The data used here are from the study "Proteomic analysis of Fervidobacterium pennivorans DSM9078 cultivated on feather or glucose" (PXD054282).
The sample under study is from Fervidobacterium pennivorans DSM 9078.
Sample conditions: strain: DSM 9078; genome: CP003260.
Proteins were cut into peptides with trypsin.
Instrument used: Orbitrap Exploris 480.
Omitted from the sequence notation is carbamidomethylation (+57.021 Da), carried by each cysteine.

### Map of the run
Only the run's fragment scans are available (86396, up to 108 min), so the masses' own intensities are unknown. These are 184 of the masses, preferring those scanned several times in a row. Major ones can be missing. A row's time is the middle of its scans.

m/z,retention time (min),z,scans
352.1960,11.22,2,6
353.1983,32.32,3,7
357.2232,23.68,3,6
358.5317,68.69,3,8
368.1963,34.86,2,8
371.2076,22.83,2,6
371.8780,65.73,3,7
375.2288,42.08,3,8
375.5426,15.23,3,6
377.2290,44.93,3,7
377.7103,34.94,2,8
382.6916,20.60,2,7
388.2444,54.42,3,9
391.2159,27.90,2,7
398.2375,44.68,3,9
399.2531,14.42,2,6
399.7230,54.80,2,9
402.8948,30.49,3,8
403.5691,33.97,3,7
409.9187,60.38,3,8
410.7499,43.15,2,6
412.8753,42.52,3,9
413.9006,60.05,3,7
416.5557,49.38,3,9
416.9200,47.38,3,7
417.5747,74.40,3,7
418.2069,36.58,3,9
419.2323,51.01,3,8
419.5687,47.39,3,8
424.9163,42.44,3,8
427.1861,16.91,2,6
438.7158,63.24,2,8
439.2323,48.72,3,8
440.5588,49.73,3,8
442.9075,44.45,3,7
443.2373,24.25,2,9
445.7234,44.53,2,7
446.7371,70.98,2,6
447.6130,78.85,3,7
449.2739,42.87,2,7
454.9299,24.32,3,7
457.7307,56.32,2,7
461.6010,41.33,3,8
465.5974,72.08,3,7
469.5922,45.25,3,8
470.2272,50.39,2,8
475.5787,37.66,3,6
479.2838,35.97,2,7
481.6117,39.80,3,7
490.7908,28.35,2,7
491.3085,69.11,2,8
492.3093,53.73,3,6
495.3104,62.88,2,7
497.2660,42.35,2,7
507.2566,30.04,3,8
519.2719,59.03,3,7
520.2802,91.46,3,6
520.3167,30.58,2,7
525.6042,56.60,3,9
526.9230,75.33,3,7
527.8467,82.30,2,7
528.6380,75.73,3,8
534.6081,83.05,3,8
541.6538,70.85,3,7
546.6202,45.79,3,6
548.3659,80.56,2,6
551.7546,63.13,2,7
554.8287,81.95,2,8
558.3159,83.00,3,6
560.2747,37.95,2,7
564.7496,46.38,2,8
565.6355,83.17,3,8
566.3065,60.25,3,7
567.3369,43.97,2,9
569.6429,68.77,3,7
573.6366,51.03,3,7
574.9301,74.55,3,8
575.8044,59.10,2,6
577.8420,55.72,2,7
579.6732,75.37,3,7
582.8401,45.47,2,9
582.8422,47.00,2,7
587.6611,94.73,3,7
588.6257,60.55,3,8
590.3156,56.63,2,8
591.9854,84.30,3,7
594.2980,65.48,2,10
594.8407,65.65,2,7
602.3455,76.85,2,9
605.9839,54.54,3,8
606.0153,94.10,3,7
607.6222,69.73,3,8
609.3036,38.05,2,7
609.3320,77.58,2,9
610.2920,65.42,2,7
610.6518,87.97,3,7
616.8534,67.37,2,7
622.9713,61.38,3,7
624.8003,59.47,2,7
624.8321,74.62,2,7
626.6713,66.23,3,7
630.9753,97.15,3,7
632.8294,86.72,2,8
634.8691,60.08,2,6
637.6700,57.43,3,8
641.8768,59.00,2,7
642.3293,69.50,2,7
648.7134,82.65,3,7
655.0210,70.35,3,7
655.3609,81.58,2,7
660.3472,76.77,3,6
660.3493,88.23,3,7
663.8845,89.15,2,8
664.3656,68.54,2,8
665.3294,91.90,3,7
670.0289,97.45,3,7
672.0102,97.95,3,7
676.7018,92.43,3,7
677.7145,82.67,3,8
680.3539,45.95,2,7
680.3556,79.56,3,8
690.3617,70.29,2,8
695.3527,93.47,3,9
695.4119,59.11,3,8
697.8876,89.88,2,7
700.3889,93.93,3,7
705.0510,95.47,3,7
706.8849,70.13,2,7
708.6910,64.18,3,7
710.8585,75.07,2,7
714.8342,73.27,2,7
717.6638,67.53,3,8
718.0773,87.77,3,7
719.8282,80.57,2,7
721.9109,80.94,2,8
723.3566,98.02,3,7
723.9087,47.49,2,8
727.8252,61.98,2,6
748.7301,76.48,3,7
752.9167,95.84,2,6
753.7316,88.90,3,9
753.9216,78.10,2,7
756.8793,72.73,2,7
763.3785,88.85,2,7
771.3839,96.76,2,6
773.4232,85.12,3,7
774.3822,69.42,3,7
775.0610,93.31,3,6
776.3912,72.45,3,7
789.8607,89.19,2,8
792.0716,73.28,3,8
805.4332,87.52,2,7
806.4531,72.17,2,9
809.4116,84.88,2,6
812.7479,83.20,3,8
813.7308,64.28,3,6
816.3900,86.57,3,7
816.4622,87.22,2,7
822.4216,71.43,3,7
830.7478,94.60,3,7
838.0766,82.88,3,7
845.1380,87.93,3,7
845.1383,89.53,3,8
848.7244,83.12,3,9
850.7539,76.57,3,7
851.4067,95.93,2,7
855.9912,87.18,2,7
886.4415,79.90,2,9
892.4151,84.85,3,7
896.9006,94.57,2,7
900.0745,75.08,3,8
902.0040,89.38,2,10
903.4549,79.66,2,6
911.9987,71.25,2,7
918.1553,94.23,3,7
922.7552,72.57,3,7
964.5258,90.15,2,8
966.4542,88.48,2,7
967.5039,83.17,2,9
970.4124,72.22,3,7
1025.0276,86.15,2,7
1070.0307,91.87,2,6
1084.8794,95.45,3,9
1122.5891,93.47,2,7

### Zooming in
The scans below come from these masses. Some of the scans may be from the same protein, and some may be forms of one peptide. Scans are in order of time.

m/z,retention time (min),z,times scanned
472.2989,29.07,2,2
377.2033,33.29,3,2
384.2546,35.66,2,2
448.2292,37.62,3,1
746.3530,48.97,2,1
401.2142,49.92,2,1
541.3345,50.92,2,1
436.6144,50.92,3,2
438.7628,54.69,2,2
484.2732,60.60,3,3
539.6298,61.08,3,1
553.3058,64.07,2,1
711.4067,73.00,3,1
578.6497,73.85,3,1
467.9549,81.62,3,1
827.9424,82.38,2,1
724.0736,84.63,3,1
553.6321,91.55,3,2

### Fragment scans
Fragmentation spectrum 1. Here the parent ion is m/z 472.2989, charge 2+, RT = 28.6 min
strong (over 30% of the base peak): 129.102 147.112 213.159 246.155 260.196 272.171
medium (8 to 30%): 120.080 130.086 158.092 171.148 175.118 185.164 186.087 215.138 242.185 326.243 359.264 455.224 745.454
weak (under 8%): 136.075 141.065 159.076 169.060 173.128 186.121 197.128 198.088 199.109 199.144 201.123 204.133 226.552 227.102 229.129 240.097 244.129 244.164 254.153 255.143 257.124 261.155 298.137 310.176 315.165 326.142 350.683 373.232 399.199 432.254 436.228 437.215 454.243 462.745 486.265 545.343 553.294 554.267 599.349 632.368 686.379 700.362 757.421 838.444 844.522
Ranked matches:
1) VVLSLKER (confidence 0.90)
Source protein: Lipopolysaccharide export system ATP-binding protein LptB (Ferpe_0328, H9UAC6)
Interpreted peaks: y1-NH3 (158.09), a2 (171.15), y1 (175.12), b2 (199.14), y6 2+ (373.23), y3 (432.25), y4 (545.34), y5 (632.37), y6 (745.45), y7 (844.52)

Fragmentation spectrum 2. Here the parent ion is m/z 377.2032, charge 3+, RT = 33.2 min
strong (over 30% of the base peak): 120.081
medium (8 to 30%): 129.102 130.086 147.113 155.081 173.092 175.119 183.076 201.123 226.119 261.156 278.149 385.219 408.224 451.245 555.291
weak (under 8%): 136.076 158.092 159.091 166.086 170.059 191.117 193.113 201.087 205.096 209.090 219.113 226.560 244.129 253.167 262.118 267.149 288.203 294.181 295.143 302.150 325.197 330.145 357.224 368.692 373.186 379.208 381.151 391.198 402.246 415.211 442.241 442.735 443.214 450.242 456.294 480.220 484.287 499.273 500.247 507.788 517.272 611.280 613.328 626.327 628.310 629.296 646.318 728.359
Ranked matches:
1) DLRVEDNIR (confidence 0.99)
Source protein: Lipopolysaccharide export system ATP-binding protein LptB (Ferpe_0328, H9UAC6)
Interpreted peaks: y1-NH3 (158.09), y1 (175.12), b3 2+ (193.11), a2 (201.12), y2 (288.20), a3 (357.22), b3 (385.22), y3 (402.25), y7-H2O 2+ (442.24), y7-NH3 2+ (442.74), y7 2+ (451.25), a4 (456.29), b4 (484.29), y8-NH3 2+ (499.27), y4-NH3 (500.25), y8 2+ (507.79), y4 (517.27), b5 (613.33), y5-H2O (628.31), y5 (646.32), b6 (728.36)

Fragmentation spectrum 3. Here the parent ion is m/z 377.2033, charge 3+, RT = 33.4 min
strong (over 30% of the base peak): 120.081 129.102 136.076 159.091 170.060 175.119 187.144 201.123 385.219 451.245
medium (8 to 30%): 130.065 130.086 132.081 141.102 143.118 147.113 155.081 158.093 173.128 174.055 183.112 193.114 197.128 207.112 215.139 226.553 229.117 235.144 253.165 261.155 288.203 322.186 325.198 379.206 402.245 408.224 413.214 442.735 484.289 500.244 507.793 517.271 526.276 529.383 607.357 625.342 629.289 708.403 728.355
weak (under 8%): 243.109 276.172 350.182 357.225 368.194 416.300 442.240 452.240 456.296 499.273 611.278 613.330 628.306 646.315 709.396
The same precursor as scan 2 and at about the same time. The peaks in common include that scan's b5, b6, y1, y2, y3, y4, y5 and y7 2+.
Ranked matches:
1) DLRVEDNIR (confidence 0.99)
Source protein: Lipopolysaccharide export system ATP-binding protein LptB (Ferpe_0328, H9UAC6)
Interpreted peaks: y1-NH3 (158.09), y1 (175.12), b3 2+ (193.11), a2 (201.12), b2 (229.12), y2 (288.20), a3 (357.23), b3-NH3 (368.19), b3 (385.22), y3 (402.25), y7-H2O 2+ (442.24), y7-NH3 2+ (442.74), y7 2+ (451.25), a4 (456.30), b4 (484.29), y8-NH3 2+ (499.27), y4-NH3 (500.24), y4 (517.27), b5 (613.33), y5-H2O (628.31), y5-NH3 (629.29), y5 (646.32), b6 (728.36)

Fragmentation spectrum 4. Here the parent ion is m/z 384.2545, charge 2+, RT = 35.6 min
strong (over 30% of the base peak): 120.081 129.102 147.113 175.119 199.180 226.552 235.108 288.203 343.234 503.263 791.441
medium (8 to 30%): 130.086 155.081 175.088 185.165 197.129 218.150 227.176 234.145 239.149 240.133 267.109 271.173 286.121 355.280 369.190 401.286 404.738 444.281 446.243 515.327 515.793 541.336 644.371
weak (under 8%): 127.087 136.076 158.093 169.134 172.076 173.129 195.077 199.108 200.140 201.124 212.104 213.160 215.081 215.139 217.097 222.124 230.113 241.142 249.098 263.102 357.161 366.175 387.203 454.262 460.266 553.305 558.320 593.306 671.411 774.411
Ranked matches:
1) LLPTPVK (confidence 0.60)
2) anything else (confidence 0.40)
Source protein: Methionyl-tRNA formyltransferase (fmt, H9UD23), if the peptide is right
Interpreted peaks: y1-H2O (129.10), y1-NH3 (130.09), y1 (147.11), a2 (199.18), b2 (227.18), y5 2+ (271.17), y3 (343.23), y4 (444.28), y5 (541.34)

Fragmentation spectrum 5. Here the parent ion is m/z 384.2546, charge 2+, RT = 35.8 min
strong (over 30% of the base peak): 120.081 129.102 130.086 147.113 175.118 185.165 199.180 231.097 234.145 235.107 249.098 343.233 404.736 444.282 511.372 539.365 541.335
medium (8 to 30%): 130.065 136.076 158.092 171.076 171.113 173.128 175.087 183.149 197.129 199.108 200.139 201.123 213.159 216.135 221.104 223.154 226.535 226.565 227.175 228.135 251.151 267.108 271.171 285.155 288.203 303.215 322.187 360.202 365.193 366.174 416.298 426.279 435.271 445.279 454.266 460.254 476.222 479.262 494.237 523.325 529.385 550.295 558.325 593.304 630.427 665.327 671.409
Ranked matches:
1) LLPTPVK (confidence 0.50)
2) anything else (confidence 0.50)
Source protein: Methionyl-tRNA formyltransferase (fmt, H9UD23), if the peptide is right
Interpreted peaks: y1-H2O (129.10), y1-NH3 (130.09), y1 (147.11), a2 (199.18), b2 (227.18), y5 2+ (271.17), y3 (343.23), y4 (444.28), y5-H2O (523.33), y5 (541.34)

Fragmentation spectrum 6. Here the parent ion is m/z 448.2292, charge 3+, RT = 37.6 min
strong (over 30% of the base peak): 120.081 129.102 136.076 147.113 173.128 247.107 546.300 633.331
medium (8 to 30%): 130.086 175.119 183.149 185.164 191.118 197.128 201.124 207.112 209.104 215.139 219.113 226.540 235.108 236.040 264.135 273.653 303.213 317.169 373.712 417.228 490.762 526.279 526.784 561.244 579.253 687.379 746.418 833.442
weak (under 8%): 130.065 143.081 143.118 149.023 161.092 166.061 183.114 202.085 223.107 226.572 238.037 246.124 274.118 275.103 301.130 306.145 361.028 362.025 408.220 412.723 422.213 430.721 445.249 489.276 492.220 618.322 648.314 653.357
Ranked matches:
1) QYAFSLSGGEKR (confidence 0.99)
Source protein: Lipopolysaccharide export system ATP-binding protein LptB (Ferpe_0328, H9UAC6)
Interpreted peaks: immonium F (120.08), immonium Y (136.08), int(SL-CO) (173.13), y1 (175.12), int(SL-H2O) (183.11), int(AF-CO) (191.12), int(SL) (201.12), int(YA-CO) (207.11), int(AF) (219.11), int(YA) (235.11), a2 (264.14), y5 2+ (273.65), b2-H2O (274.12), b2-NH3 (275.10), y2 (303.21), int(AFS) (306.15), y6 2+ (317.17), y7 2+ (373.71), y8-H2O 2+ (408.22), y8 2+ (417.23), y4 (489.28), y9 2+ (490.76), b4-H2O (492.22), y10 2+ (526.28), y10 2+ M+1 (526.78), y5 (546.30), b5-H2O (579.25), y6 (633.33), y7 (746.42), y8 (833.44)

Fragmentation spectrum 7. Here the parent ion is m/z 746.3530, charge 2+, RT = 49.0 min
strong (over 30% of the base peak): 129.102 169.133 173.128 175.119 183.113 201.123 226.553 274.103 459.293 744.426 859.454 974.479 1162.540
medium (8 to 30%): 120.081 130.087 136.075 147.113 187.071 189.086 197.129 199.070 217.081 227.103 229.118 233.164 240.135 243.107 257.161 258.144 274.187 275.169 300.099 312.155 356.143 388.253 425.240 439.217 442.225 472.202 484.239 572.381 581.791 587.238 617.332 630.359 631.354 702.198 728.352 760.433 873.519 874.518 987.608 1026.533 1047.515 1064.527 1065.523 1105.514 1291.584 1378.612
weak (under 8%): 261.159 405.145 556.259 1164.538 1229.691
Ranked matches:
1) ISEGMDDGDIALQK (confidence 0.99)
Source protein: Methionyl-tRNA formyltransferase (fmt, H9UD23)
Interpreted peaks: y1-H2O (129.10), y1-NH3 (130.09), y1 (147.11), a2 (173.13), b2-H2O (183.11), int(EG) (187.07), int(SE-CO) (189.09), int(SE-H2O) (199.07), b2 (201.12), int(SE) (217.08), int(DI) (229.12), y2-H2O (257.16), y2-NH3 (258.14), int(SEG) (274.10), y2 (275.17), b3-H2O (312.16), y3 (388.25), int(SEGM) (405.15), y4 (459.29), y5 (572.38), y7 (744.43), y8 (859.45), y9 (974.48), y10 (1105.51), y11 (1162.54), y12 (1291.58), y13 (1378.61)

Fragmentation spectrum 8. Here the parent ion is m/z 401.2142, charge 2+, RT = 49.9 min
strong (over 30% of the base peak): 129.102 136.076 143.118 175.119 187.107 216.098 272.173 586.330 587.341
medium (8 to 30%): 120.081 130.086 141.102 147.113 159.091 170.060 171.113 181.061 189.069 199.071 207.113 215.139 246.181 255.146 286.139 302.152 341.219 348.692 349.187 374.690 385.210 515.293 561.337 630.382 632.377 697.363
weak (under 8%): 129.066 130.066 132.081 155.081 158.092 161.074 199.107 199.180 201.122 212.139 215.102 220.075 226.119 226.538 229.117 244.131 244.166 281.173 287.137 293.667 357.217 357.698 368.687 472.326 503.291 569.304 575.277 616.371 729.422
Ranked matches:
1) SQADKPR (confidence 0.95)
Source protein: Methionyl-tRNA formyltransferase (fmt, H9UD23)
Interpreted peaks: y1-NH3 (158.09), y1 (175.12), b2-NH3 (199.07), b2 (216.10), y2-NH3 (255.15), y2 (272.17), b3 (287.14), y5 2+ (293.67), y6-H2O 2+ (348.69), y6-NH3 2+ (349.19), y6 2+ (357.70), y4 (515.29), y5-NH3 (569.30), y5 (586.33), y6-NH3 (697.36)

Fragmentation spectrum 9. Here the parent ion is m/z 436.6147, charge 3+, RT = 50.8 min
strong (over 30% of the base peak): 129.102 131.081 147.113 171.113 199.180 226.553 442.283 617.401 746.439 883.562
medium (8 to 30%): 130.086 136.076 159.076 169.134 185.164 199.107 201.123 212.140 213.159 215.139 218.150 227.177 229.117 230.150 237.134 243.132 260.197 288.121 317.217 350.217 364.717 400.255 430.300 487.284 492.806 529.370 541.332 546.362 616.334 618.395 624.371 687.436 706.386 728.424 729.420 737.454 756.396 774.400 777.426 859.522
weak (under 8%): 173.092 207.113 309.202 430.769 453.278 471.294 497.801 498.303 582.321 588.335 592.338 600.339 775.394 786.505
Ranked matches:
1) LLPTPVKEVALK (confidence 0.99)
Source protein: Methionyl-tRNA formyltransferase (fmt, H9UD23)
Interpreted peaks: y1-H2O (129.10), y1-NH3 (130.09), y1 (147.11), a2 (199.18), b2 (227.18), y2 (260.20), y4 (430.30), b8-H2O 2+ (430.77), y8 2+ (442.28), y9 2+ (492.81), y10 2+ (541.33), int(PVKEVA) (624.37), y6 (687.44), y7 (786.51), y8 (883.56)
Looks chimeric with: VHLIENAVLVAK (3+, m/z 435.93): y2 (218.15), b2 (237.13), y3 (317.22), b3 (350.22), y5 (529.37), b6 (706.39), b7 (777.43)

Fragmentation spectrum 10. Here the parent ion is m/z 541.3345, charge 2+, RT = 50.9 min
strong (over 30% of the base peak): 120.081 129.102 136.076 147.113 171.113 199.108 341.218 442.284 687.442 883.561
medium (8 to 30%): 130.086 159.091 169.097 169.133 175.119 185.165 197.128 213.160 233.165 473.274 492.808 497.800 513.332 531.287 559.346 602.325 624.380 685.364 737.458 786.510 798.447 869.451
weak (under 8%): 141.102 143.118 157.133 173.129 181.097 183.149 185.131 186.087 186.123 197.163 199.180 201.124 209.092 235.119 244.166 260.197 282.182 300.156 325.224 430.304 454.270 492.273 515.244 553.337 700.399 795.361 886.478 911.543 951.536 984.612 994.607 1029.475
Against scan 9, this peptide measures about 226.17 Da lighter. Shared peaks include scan 9's y1, y2, y4, y6, y7, y8, y8 2+ and y9 2+.
Ranked matches:
1) PTPVKEVALK (confidence 0.99)
Source protein: Methionyl-tRNA formyltransferase (fmt, H9UD23)
Interpreted peaks: y1-H2O (129.10), y1-NH3 (130.09), y1 (147.11), int(PV-CO) (169.13), a2 (171.11), b2-H2O (181.10), int(PV) (197.13), b2 (199.11), y2 (260.20), int(EVA) (300.16), int(PVK) (325.22), y4 (430.30), y8 2+ (442.28), y9 2+ (492.81), int(PVKEV) (553.34), y5 (559.35), y6 (687.44), y7 (786.51), y8 (883.56), y9 (984.61)

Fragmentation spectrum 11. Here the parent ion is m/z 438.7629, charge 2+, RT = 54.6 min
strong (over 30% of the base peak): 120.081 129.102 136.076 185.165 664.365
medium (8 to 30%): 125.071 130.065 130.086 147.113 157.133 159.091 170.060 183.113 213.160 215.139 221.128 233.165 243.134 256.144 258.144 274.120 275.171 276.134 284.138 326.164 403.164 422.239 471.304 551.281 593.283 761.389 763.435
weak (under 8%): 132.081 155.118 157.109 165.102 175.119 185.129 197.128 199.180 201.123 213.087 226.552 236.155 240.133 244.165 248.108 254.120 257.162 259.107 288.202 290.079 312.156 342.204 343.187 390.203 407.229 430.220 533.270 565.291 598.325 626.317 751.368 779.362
Ranked matches:
1) LVLEFQK (confidence 0.99)
Source protein: Lipopolysaccharide export system ATP-binding protein LptB (Ferpe_0328, H9UAC6)
Interpreted peaks: immonium F (120.08), y1-H2O (129.10), y1-NH3 (130.09), y1 (147.11), a2 (185.17), b2 (213.16), int(LE-CO) (215.14), int(LE) (243.13), y2-H2O (257.16), y2-NH3 (258.14), y2 (275.17), int(FQ) (276.13), int(VLE) (342.20), int(LEF) (390.20), y3 (422.24), y4-H2O (533.27), y4 (551.28), y5 (664.37), y6 (763.44)

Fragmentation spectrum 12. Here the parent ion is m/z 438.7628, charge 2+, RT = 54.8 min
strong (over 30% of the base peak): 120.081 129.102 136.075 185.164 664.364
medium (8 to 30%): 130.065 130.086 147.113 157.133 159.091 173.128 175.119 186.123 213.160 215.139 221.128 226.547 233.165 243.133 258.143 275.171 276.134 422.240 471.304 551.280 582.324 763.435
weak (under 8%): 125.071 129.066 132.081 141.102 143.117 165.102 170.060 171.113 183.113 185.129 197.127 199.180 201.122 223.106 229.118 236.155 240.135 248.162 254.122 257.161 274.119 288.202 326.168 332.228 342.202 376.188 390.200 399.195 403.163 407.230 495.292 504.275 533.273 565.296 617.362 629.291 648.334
The same precursor as scan 11 and at about the same time. Shared peaks include scan 11's b2, y1, y2, y3, y4, y5 and y6.
Ranked matches:
1) LVLEFQK (confidence 0.99)
Source protein: Lipopolysaccharide export system ATP-binding protein LptB (Ferpe_0328, H9UAC6)
Interpreted peaks: immonium F (120.08), y1-H2O (129.10), y1-NH3 (130.09), y1 (147.11), a2 (185.16), b2 (213.16), int(LE-CO) (215.14), int(LE) (243.13), y2-H2O (257.16), y2-NH3 (258.14), y2 (275.17), int(FQ) (276.13), int(VLE) (342.20), int(LEF) (390.20), y3 (422.24), y4-H2O (533.27), y4 (551.28), y5 (664.36), y6 (763.44)
Looks chimeric with: LKIDFLSYGKK (3+, m/z 437.93): y3 (332.23), y4 (495.29), y5 (582.32), b5 (617.36)

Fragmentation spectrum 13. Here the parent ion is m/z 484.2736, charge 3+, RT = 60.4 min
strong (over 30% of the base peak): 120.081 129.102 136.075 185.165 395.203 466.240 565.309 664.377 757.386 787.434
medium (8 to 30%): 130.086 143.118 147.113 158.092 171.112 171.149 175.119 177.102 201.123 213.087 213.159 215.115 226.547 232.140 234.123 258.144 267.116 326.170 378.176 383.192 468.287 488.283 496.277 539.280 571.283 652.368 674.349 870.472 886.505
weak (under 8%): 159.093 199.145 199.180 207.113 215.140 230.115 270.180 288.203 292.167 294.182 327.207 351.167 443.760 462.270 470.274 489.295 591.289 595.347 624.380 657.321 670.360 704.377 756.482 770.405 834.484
Ranked matches:
1) YKPDIGIVVAYGR (confidence 0.98)
Source protein: Methionyl-tRNA formyltransferase (fmt, H9UD23)
Interpreted peaks: immonium Y (136.08), int(IG-CO) (143.12), y1-NH3 (158.09), int(IG) (171.11), int(VV-CO) (171.15), y1 (175.12), int(IV-CO) (185.17), int(VV) (199.15), int(PD) (213.09), int(IV) (213.16), y2-NH3 (215.12), y2 (232.14), int(GIV) (270.18), b2 (292.17), int(PDI) (326.17), y3-NH3 (378.18), int(PDIG) (383.19), y3 (395.20), y4 (466.24), int(PDIGI) (496.28), y5 (565.31), int(PDIGIV) (595.35), b6-NH3 (657.32), y6 (664.38), b6 (674.35), b7-NH3 (770.41), b7 (787.43), y8 (834.48), b8 (886.51)

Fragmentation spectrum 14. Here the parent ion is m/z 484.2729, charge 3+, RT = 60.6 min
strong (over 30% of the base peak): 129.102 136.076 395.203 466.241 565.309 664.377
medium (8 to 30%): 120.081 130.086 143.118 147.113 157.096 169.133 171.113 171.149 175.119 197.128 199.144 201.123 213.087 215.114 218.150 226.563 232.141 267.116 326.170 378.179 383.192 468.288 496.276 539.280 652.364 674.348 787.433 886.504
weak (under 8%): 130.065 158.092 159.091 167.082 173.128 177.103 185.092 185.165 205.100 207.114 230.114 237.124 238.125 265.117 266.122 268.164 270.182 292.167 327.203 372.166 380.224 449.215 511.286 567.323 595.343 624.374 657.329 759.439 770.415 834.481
Same precursor as scan 13 and at about the same time. The peaks in common include scan 13's b8, y1, y2, y3, y4, y5, y6 and y8.
Ranked matches:
1) YKPDIGIVVAYGR (confidence 0.98)
Source protein: Methionyl-tRNA formyltransferase (fmt, H9UD23)
Interpreted peaks: immonium Y (136.08), int(IG-CO) (143.12), y1-NH3 (158.09), int(IG) (171.11), int(VV-CO) (171.15), y1 (175.12), int(PD-CO) (185.09), int(VV) (199.14), int(PD) (213.09), y2-NH3 (215.11), y2 (232.14), int(GIV) (270.18), b2 (292.17), int(PDI) (326.17), y3-NH3 (378.18), int(PDIG) (383.19), y3 (395.20), y4-NH3 (449.22), y4 (466.24), int(PDIGI) (496.28), y5 (565.31), int(PDIGIV) (595.34), b6-NH3 (657.33), y6 (664.38), b6 (674.35), a7 (759.44), b7-NH3 (770.42), b7 (787.43), y8 (834.48), b8 (886.50)

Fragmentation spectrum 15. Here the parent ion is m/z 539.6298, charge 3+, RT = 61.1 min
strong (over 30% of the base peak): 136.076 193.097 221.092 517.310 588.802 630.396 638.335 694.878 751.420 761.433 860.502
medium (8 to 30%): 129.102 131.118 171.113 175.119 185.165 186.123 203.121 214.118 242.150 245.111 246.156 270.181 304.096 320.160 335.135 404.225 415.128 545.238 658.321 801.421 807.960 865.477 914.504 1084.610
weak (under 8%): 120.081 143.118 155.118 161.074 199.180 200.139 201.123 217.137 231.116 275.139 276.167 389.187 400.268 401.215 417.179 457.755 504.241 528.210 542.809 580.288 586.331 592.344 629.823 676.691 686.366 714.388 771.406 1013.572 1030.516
Ranked matches:
1) GYNVVAVISQADKPR (confidence 0.99)
Source protein: Methionyl-tRNA formyltransferase (fmt, H9UD23)
Interpreted peaks: immonium Y (136.08), y1 (175.12), a2 (193.10), b2 (221.09), int(VVA) (270.18), b3 (335.14), y3 (400.27), y7 2+ (401.22), b4-NH3 (417.18), y8 2+ (457.76), y10 2+ (542.81), y5 (586.33), y11 2+ (592.34), y6 (714.39), y7 (801.42), y8 (914.50), y9 (1013.57), y10 (1084.61)

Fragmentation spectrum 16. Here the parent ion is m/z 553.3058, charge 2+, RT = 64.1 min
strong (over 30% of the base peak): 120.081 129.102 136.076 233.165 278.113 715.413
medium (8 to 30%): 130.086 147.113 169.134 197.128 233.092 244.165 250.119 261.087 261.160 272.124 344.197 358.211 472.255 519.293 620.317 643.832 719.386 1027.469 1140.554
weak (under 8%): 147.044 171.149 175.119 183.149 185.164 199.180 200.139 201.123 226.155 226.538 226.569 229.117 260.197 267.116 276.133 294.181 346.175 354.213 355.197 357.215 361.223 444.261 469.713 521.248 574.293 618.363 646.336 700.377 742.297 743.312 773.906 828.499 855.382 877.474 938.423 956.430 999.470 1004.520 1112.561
Ranked matches:
1) YNIPVFQPK (confidence 0.99)
Source protein: Methionyl-tRNA formyltransferase (fmt, H9UD23)
Interpreted peaks: immonium F (120.08), y1-H2O (129.10), y1-NH3 (130.09), immonium Y (136.08), y1 (147.11), int(PV-CO) (169.13), int(PV) (197.13), y2-H2O (226.16), y2 (244.17), a2 (250.12), b2-NH3 (261.09), int(FQ) (276.13), b2 (278.11), int(PVF) (344.20), y3-H2O (354.21), y3-NH3 (355.20), y6 2+ (358.21), int(PVFQ) (472.26), y4 (519.29), y5 (618.36), y6 (715.41), y7 (828.50)

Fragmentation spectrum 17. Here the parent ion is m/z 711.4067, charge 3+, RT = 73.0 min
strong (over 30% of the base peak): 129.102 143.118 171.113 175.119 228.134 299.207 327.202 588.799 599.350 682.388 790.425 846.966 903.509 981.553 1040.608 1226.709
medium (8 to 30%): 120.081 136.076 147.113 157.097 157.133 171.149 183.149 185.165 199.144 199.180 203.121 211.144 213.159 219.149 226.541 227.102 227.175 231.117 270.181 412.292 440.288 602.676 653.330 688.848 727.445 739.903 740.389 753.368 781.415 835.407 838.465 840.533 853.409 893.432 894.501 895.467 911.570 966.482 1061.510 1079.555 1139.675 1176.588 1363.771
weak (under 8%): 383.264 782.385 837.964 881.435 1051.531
Ranked matches:
1) GIGVIITDHSVEALKPIVDR (confidence 0.99)
Source protein: Lipopolysaccharide export system ATP-binding protein LptB (Ferpe_0328, H9UAC6)
Interpreted peaks: int(GV-CO) (129.10), a2 (143.12), int(GV) (157.10), b2 (171.11), y1 (175.12), int(PI-CO) (183.15), int(VI-CO) (185.17), int(II-CO) (199.18), int(PI) (211.14), int(VI) (213.16), int(II) (227.18), b3 (228.13), int(IGV) (270.18), a4 (299.21), b4 (327.20), int(IGVI) (383.26), a5 (412.29), b5 (440.29), y5 (599.35), y12 2+ (682.39), y6 (727.45), y13 2+ (739.90), y14-H2O 2+ (781.42), y14 2+ (790.43), y15-H2O 2+ (837.96), y15-H2O 2+ M+1 (838.47), y7 (840.53), y15 2+ (846.97), y16-H2O 2+ (894.50), y16 2+ (903.51), y8 (911.57), y18 2+ (981.55), y9 (1040.61), y10 (1139.68), y11 (1226.71), y12 (1363.77)

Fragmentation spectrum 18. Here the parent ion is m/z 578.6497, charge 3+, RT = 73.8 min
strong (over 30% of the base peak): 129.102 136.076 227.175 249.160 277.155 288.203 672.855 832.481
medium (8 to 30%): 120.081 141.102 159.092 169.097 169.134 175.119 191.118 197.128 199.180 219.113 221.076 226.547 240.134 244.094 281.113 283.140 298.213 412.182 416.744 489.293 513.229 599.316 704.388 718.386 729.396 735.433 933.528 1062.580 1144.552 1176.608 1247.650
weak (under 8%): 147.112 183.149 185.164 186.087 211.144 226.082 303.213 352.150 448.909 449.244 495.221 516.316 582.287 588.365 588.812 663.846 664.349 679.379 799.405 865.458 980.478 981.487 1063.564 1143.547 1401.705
Ranked matches: unknown

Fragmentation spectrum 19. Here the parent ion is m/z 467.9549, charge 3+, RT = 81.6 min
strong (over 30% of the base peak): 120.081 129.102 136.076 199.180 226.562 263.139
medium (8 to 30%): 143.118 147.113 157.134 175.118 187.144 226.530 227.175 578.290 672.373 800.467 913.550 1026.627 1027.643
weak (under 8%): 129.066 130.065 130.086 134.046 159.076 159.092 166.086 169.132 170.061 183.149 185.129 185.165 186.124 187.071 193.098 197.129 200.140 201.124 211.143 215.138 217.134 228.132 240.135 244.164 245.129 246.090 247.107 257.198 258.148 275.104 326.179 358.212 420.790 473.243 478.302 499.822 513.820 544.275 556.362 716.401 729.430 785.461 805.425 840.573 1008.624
Ranked matches:
1) LLKKPFLDAIPF (confidence 0.99)
Source protein: Methionyl-tRNA formyltransferase (fmt, H9UD23)
Interpreted peaks: immonium F (120.08), y1 (166.09), b3-H2O 2+ (169.13), a2 (199.18), b2 (227.18), y2-H2O (245.13), y2 (263.14), y3-H2O (358.21), b7 2+ (420.79), b8 2+ (478.30), b9 2+ (513.82), y5-H2O (544.28), b7 (840.57), b9-H2O (1008.62), b9 (1026.63)

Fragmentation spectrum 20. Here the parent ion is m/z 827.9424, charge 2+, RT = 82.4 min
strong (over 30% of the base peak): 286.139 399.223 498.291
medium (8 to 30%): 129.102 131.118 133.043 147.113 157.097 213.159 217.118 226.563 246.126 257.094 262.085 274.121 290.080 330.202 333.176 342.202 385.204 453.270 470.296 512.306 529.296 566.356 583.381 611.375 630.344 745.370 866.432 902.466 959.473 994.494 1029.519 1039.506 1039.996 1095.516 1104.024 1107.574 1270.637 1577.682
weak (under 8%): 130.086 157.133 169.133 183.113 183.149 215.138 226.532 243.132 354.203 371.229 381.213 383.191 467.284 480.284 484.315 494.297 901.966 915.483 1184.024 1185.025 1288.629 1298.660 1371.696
Ranked matches:
1) LGITYLQQETSVFR (confidence 0.90)
Source protein: Lipopolysaccharide export system ATP-binding protein LptB (Ferpe_0328, H9UAC6)
Interpreted peaks: y7 (866.43), y8 (994.49), b9-NH3 (1029.52), y9 (1107.57), y10 (1270.64), y11 (1371.70)
Looks chimeric with: ICECDFVERLENGIDTPVGEK (3+, m/z 827.38): y1 (147.11), b2 (274.12), y3 (333.18), y5 (529.30), y6 (630.34), y7 (745.37)

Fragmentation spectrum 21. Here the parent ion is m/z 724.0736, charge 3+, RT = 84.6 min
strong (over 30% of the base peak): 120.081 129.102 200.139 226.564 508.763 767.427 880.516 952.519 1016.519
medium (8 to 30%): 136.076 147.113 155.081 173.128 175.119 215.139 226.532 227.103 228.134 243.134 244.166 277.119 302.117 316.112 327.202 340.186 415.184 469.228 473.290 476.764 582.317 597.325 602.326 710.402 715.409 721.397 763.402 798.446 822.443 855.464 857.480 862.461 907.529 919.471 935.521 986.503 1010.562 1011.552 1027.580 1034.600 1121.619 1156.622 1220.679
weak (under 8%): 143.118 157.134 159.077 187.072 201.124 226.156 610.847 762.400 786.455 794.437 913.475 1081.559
Ranked matches: no peptide assigned
A peptide near this m/z would explain some peaks: GIKPEIEIFEPGM(+15.99)IENALR (3+, m/z 724.72): y1 (175.12), y5 (602.33), y6 (715.41), b7 (767.43), b8 (880.52), y8 (919.47), y9 (1016.52), b9 (1027.58), b10 (1156.62)

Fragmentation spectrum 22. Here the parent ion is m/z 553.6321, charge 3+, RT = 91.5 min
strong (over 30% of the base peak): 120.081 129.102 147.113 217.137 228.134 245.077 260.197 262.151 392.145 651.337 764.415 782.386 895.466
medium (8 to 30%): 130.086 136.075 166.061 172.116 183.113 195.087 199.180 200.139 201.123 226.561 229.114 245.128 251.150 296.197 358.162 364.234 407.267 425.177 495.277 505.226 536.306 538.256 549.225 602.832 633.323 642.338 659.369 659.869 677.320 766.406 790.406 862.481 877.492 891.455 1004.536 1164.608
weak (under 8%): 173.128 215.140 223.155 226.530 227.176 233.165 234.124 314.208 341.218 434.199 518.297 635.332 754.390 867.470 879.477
Ranked matches:
1) MIIHGTELLDEFLK (confidence 0.99)
Source protein: Methionyl-tRNA formyltransferase (fmt, H9UD23)
Interpreted peaks: immonium F (120.08), y1-H2O (129.10), y1-NH3 (130.09), y1 (147.11), int(HG) (195.09), int(II-CO) (199.18), a2 (217.14), int(IH-CO) (223.16), int(II) (227.18), int(DE) (245.08), b2 (245.13), int(IH) (251.15), y2 (260.20), int(LDE) (358.16), int(IIH) (364.23), int(DEF) (392.15), y3 (407.27), int(HGTE) (425.18), b4 (495.28), int(LDEF) (505.23), y4-H2O (518.30), y4 (536.31), y5-H2O (633.32), b6-H2O (635.33), y11-H2O 2+ (642.34), y5 (651.34), a7 (754.39), y6 (764.42), b7 (782.39), a8 (867.47), y7 (877.49), b8 (895.47), y10 (1164.61)
Looks chimeric with: INILSILTIKDGDSR (3+, m/z 553.32): b2 (228.13), y2 (262.15), b3 (341.22), y4 (434.20), y5 (549.23), y6 (677.32), y7 (790.41), y8 (891.46), y9 (1004.54)

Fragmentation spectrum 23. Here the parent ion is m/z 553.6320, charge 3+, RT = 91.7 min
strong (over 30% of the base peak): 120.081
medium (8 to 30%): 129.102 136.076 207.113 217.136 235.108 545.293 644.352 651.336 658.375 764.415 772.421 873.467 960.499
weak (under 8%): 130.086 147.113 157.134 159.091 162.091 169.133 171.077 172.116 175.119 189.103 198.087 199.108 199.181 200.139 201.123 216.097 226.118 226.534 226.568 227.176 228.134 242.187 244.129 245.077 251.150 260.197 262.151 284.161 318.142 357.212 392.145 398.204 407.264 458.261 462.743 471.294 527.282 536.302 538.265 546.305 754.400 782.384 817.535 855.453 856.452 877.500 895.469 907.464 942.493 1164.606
The same precursor as scan 22 and at about the same time. The peaks in common include that scan's y1, y2, y3, y4, y5, y6, y7 and y10.
Ranked matches:
1) MIIHGTELLDEFLK (confidence 0.99)
Source protein: Methionyl-tRNA formyltransferase (fmt, H9UD23)
Interpreted peaks: immonium F (120.08), y1-H2O (129.10), y1-NH3 (130.09), y1 (147.11), a2 (217.14), y2-H2O (242.19), y2 (260.20), int(DEF) (392.15), y3 (407.26), y4 (536.30), y9-H2O 2+ (545.29), y5 (651.34), y6 (764.42), b7 (782.38), y7 (877.50), b8 (895.47), y10 (1164.61)

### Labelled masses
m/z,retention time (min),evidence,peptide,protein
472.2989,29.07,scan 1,VVLSLKER,Lipopolysaccharide export system ATP-binding protein LptB (H9UAC6)
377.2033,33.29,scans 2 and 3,DLRVEDNIR,Lipopolysaccharide export system ATP-binding protein LptB (H9UAC6)
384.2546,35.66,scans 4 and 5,LLPTPVK (uncertain),"fmt, if the peptide is right"
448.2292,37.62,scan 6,QYAFSLSGGEKR,Lipopolysaccharide export system ATP-binding protein LptB (H9UAC6)
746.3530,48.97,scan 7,ISEGMDDGDIALQK,fmt
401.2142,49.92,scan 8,SQADKPR,fmt
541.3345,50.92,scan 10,PTPVKEVALK,fmt
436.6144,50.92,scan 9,LLPTPVKEVALK,fmt
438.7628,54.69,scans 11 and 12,LVLEFQK,Lipopolysaccharide export system ATP-binding protein LptB (H9UAC6)
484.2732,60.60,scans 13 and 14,YKPDIGIVVAYGR,fmt
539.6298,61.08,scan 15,GYNVVAVISQADKPR,fmt
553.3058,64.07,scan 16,YNIPVFQPK,fmt
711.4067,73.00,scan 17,GIGVIITDHSVEALKPIVDR,Lipopolysaccharide export system ATP-binding protein LptB (H9UAC6)
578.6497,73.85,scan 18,unknown,-
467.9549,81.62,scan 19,LLKKPFLDAIPF,fmt
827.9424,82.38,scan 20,LGITYLQQETSVFR,Lipopolysaccharide export system ATP-binding protein LptB (H9UAC6)
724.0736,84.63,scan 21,unknown,-
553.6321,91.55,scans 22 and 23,MIIHGTELLDEFLK,fmt

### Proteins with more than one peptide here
- Scans 1, 2, 3, 6, 11, 12, 17 and 20: 6 peptides of Lipopolysaccharide export system ATP-binding protein LptB (Ferpe_0328, H9UAC6). These scans cover residues 89-118, 143-154 and 189-216 of its 248 residues.
- Scans 7, 8, 9, 10, 13, 14, 15, 16, 19, 22 and 23: 9 peptides of Methionyl-tRNA formyltransferase (fmt, H9UD23). These scans cover residues 32-46, 52-72, 85-109, 144-157 and 174-187 of its 319 residues. Scans 4 and 5 may belong here too.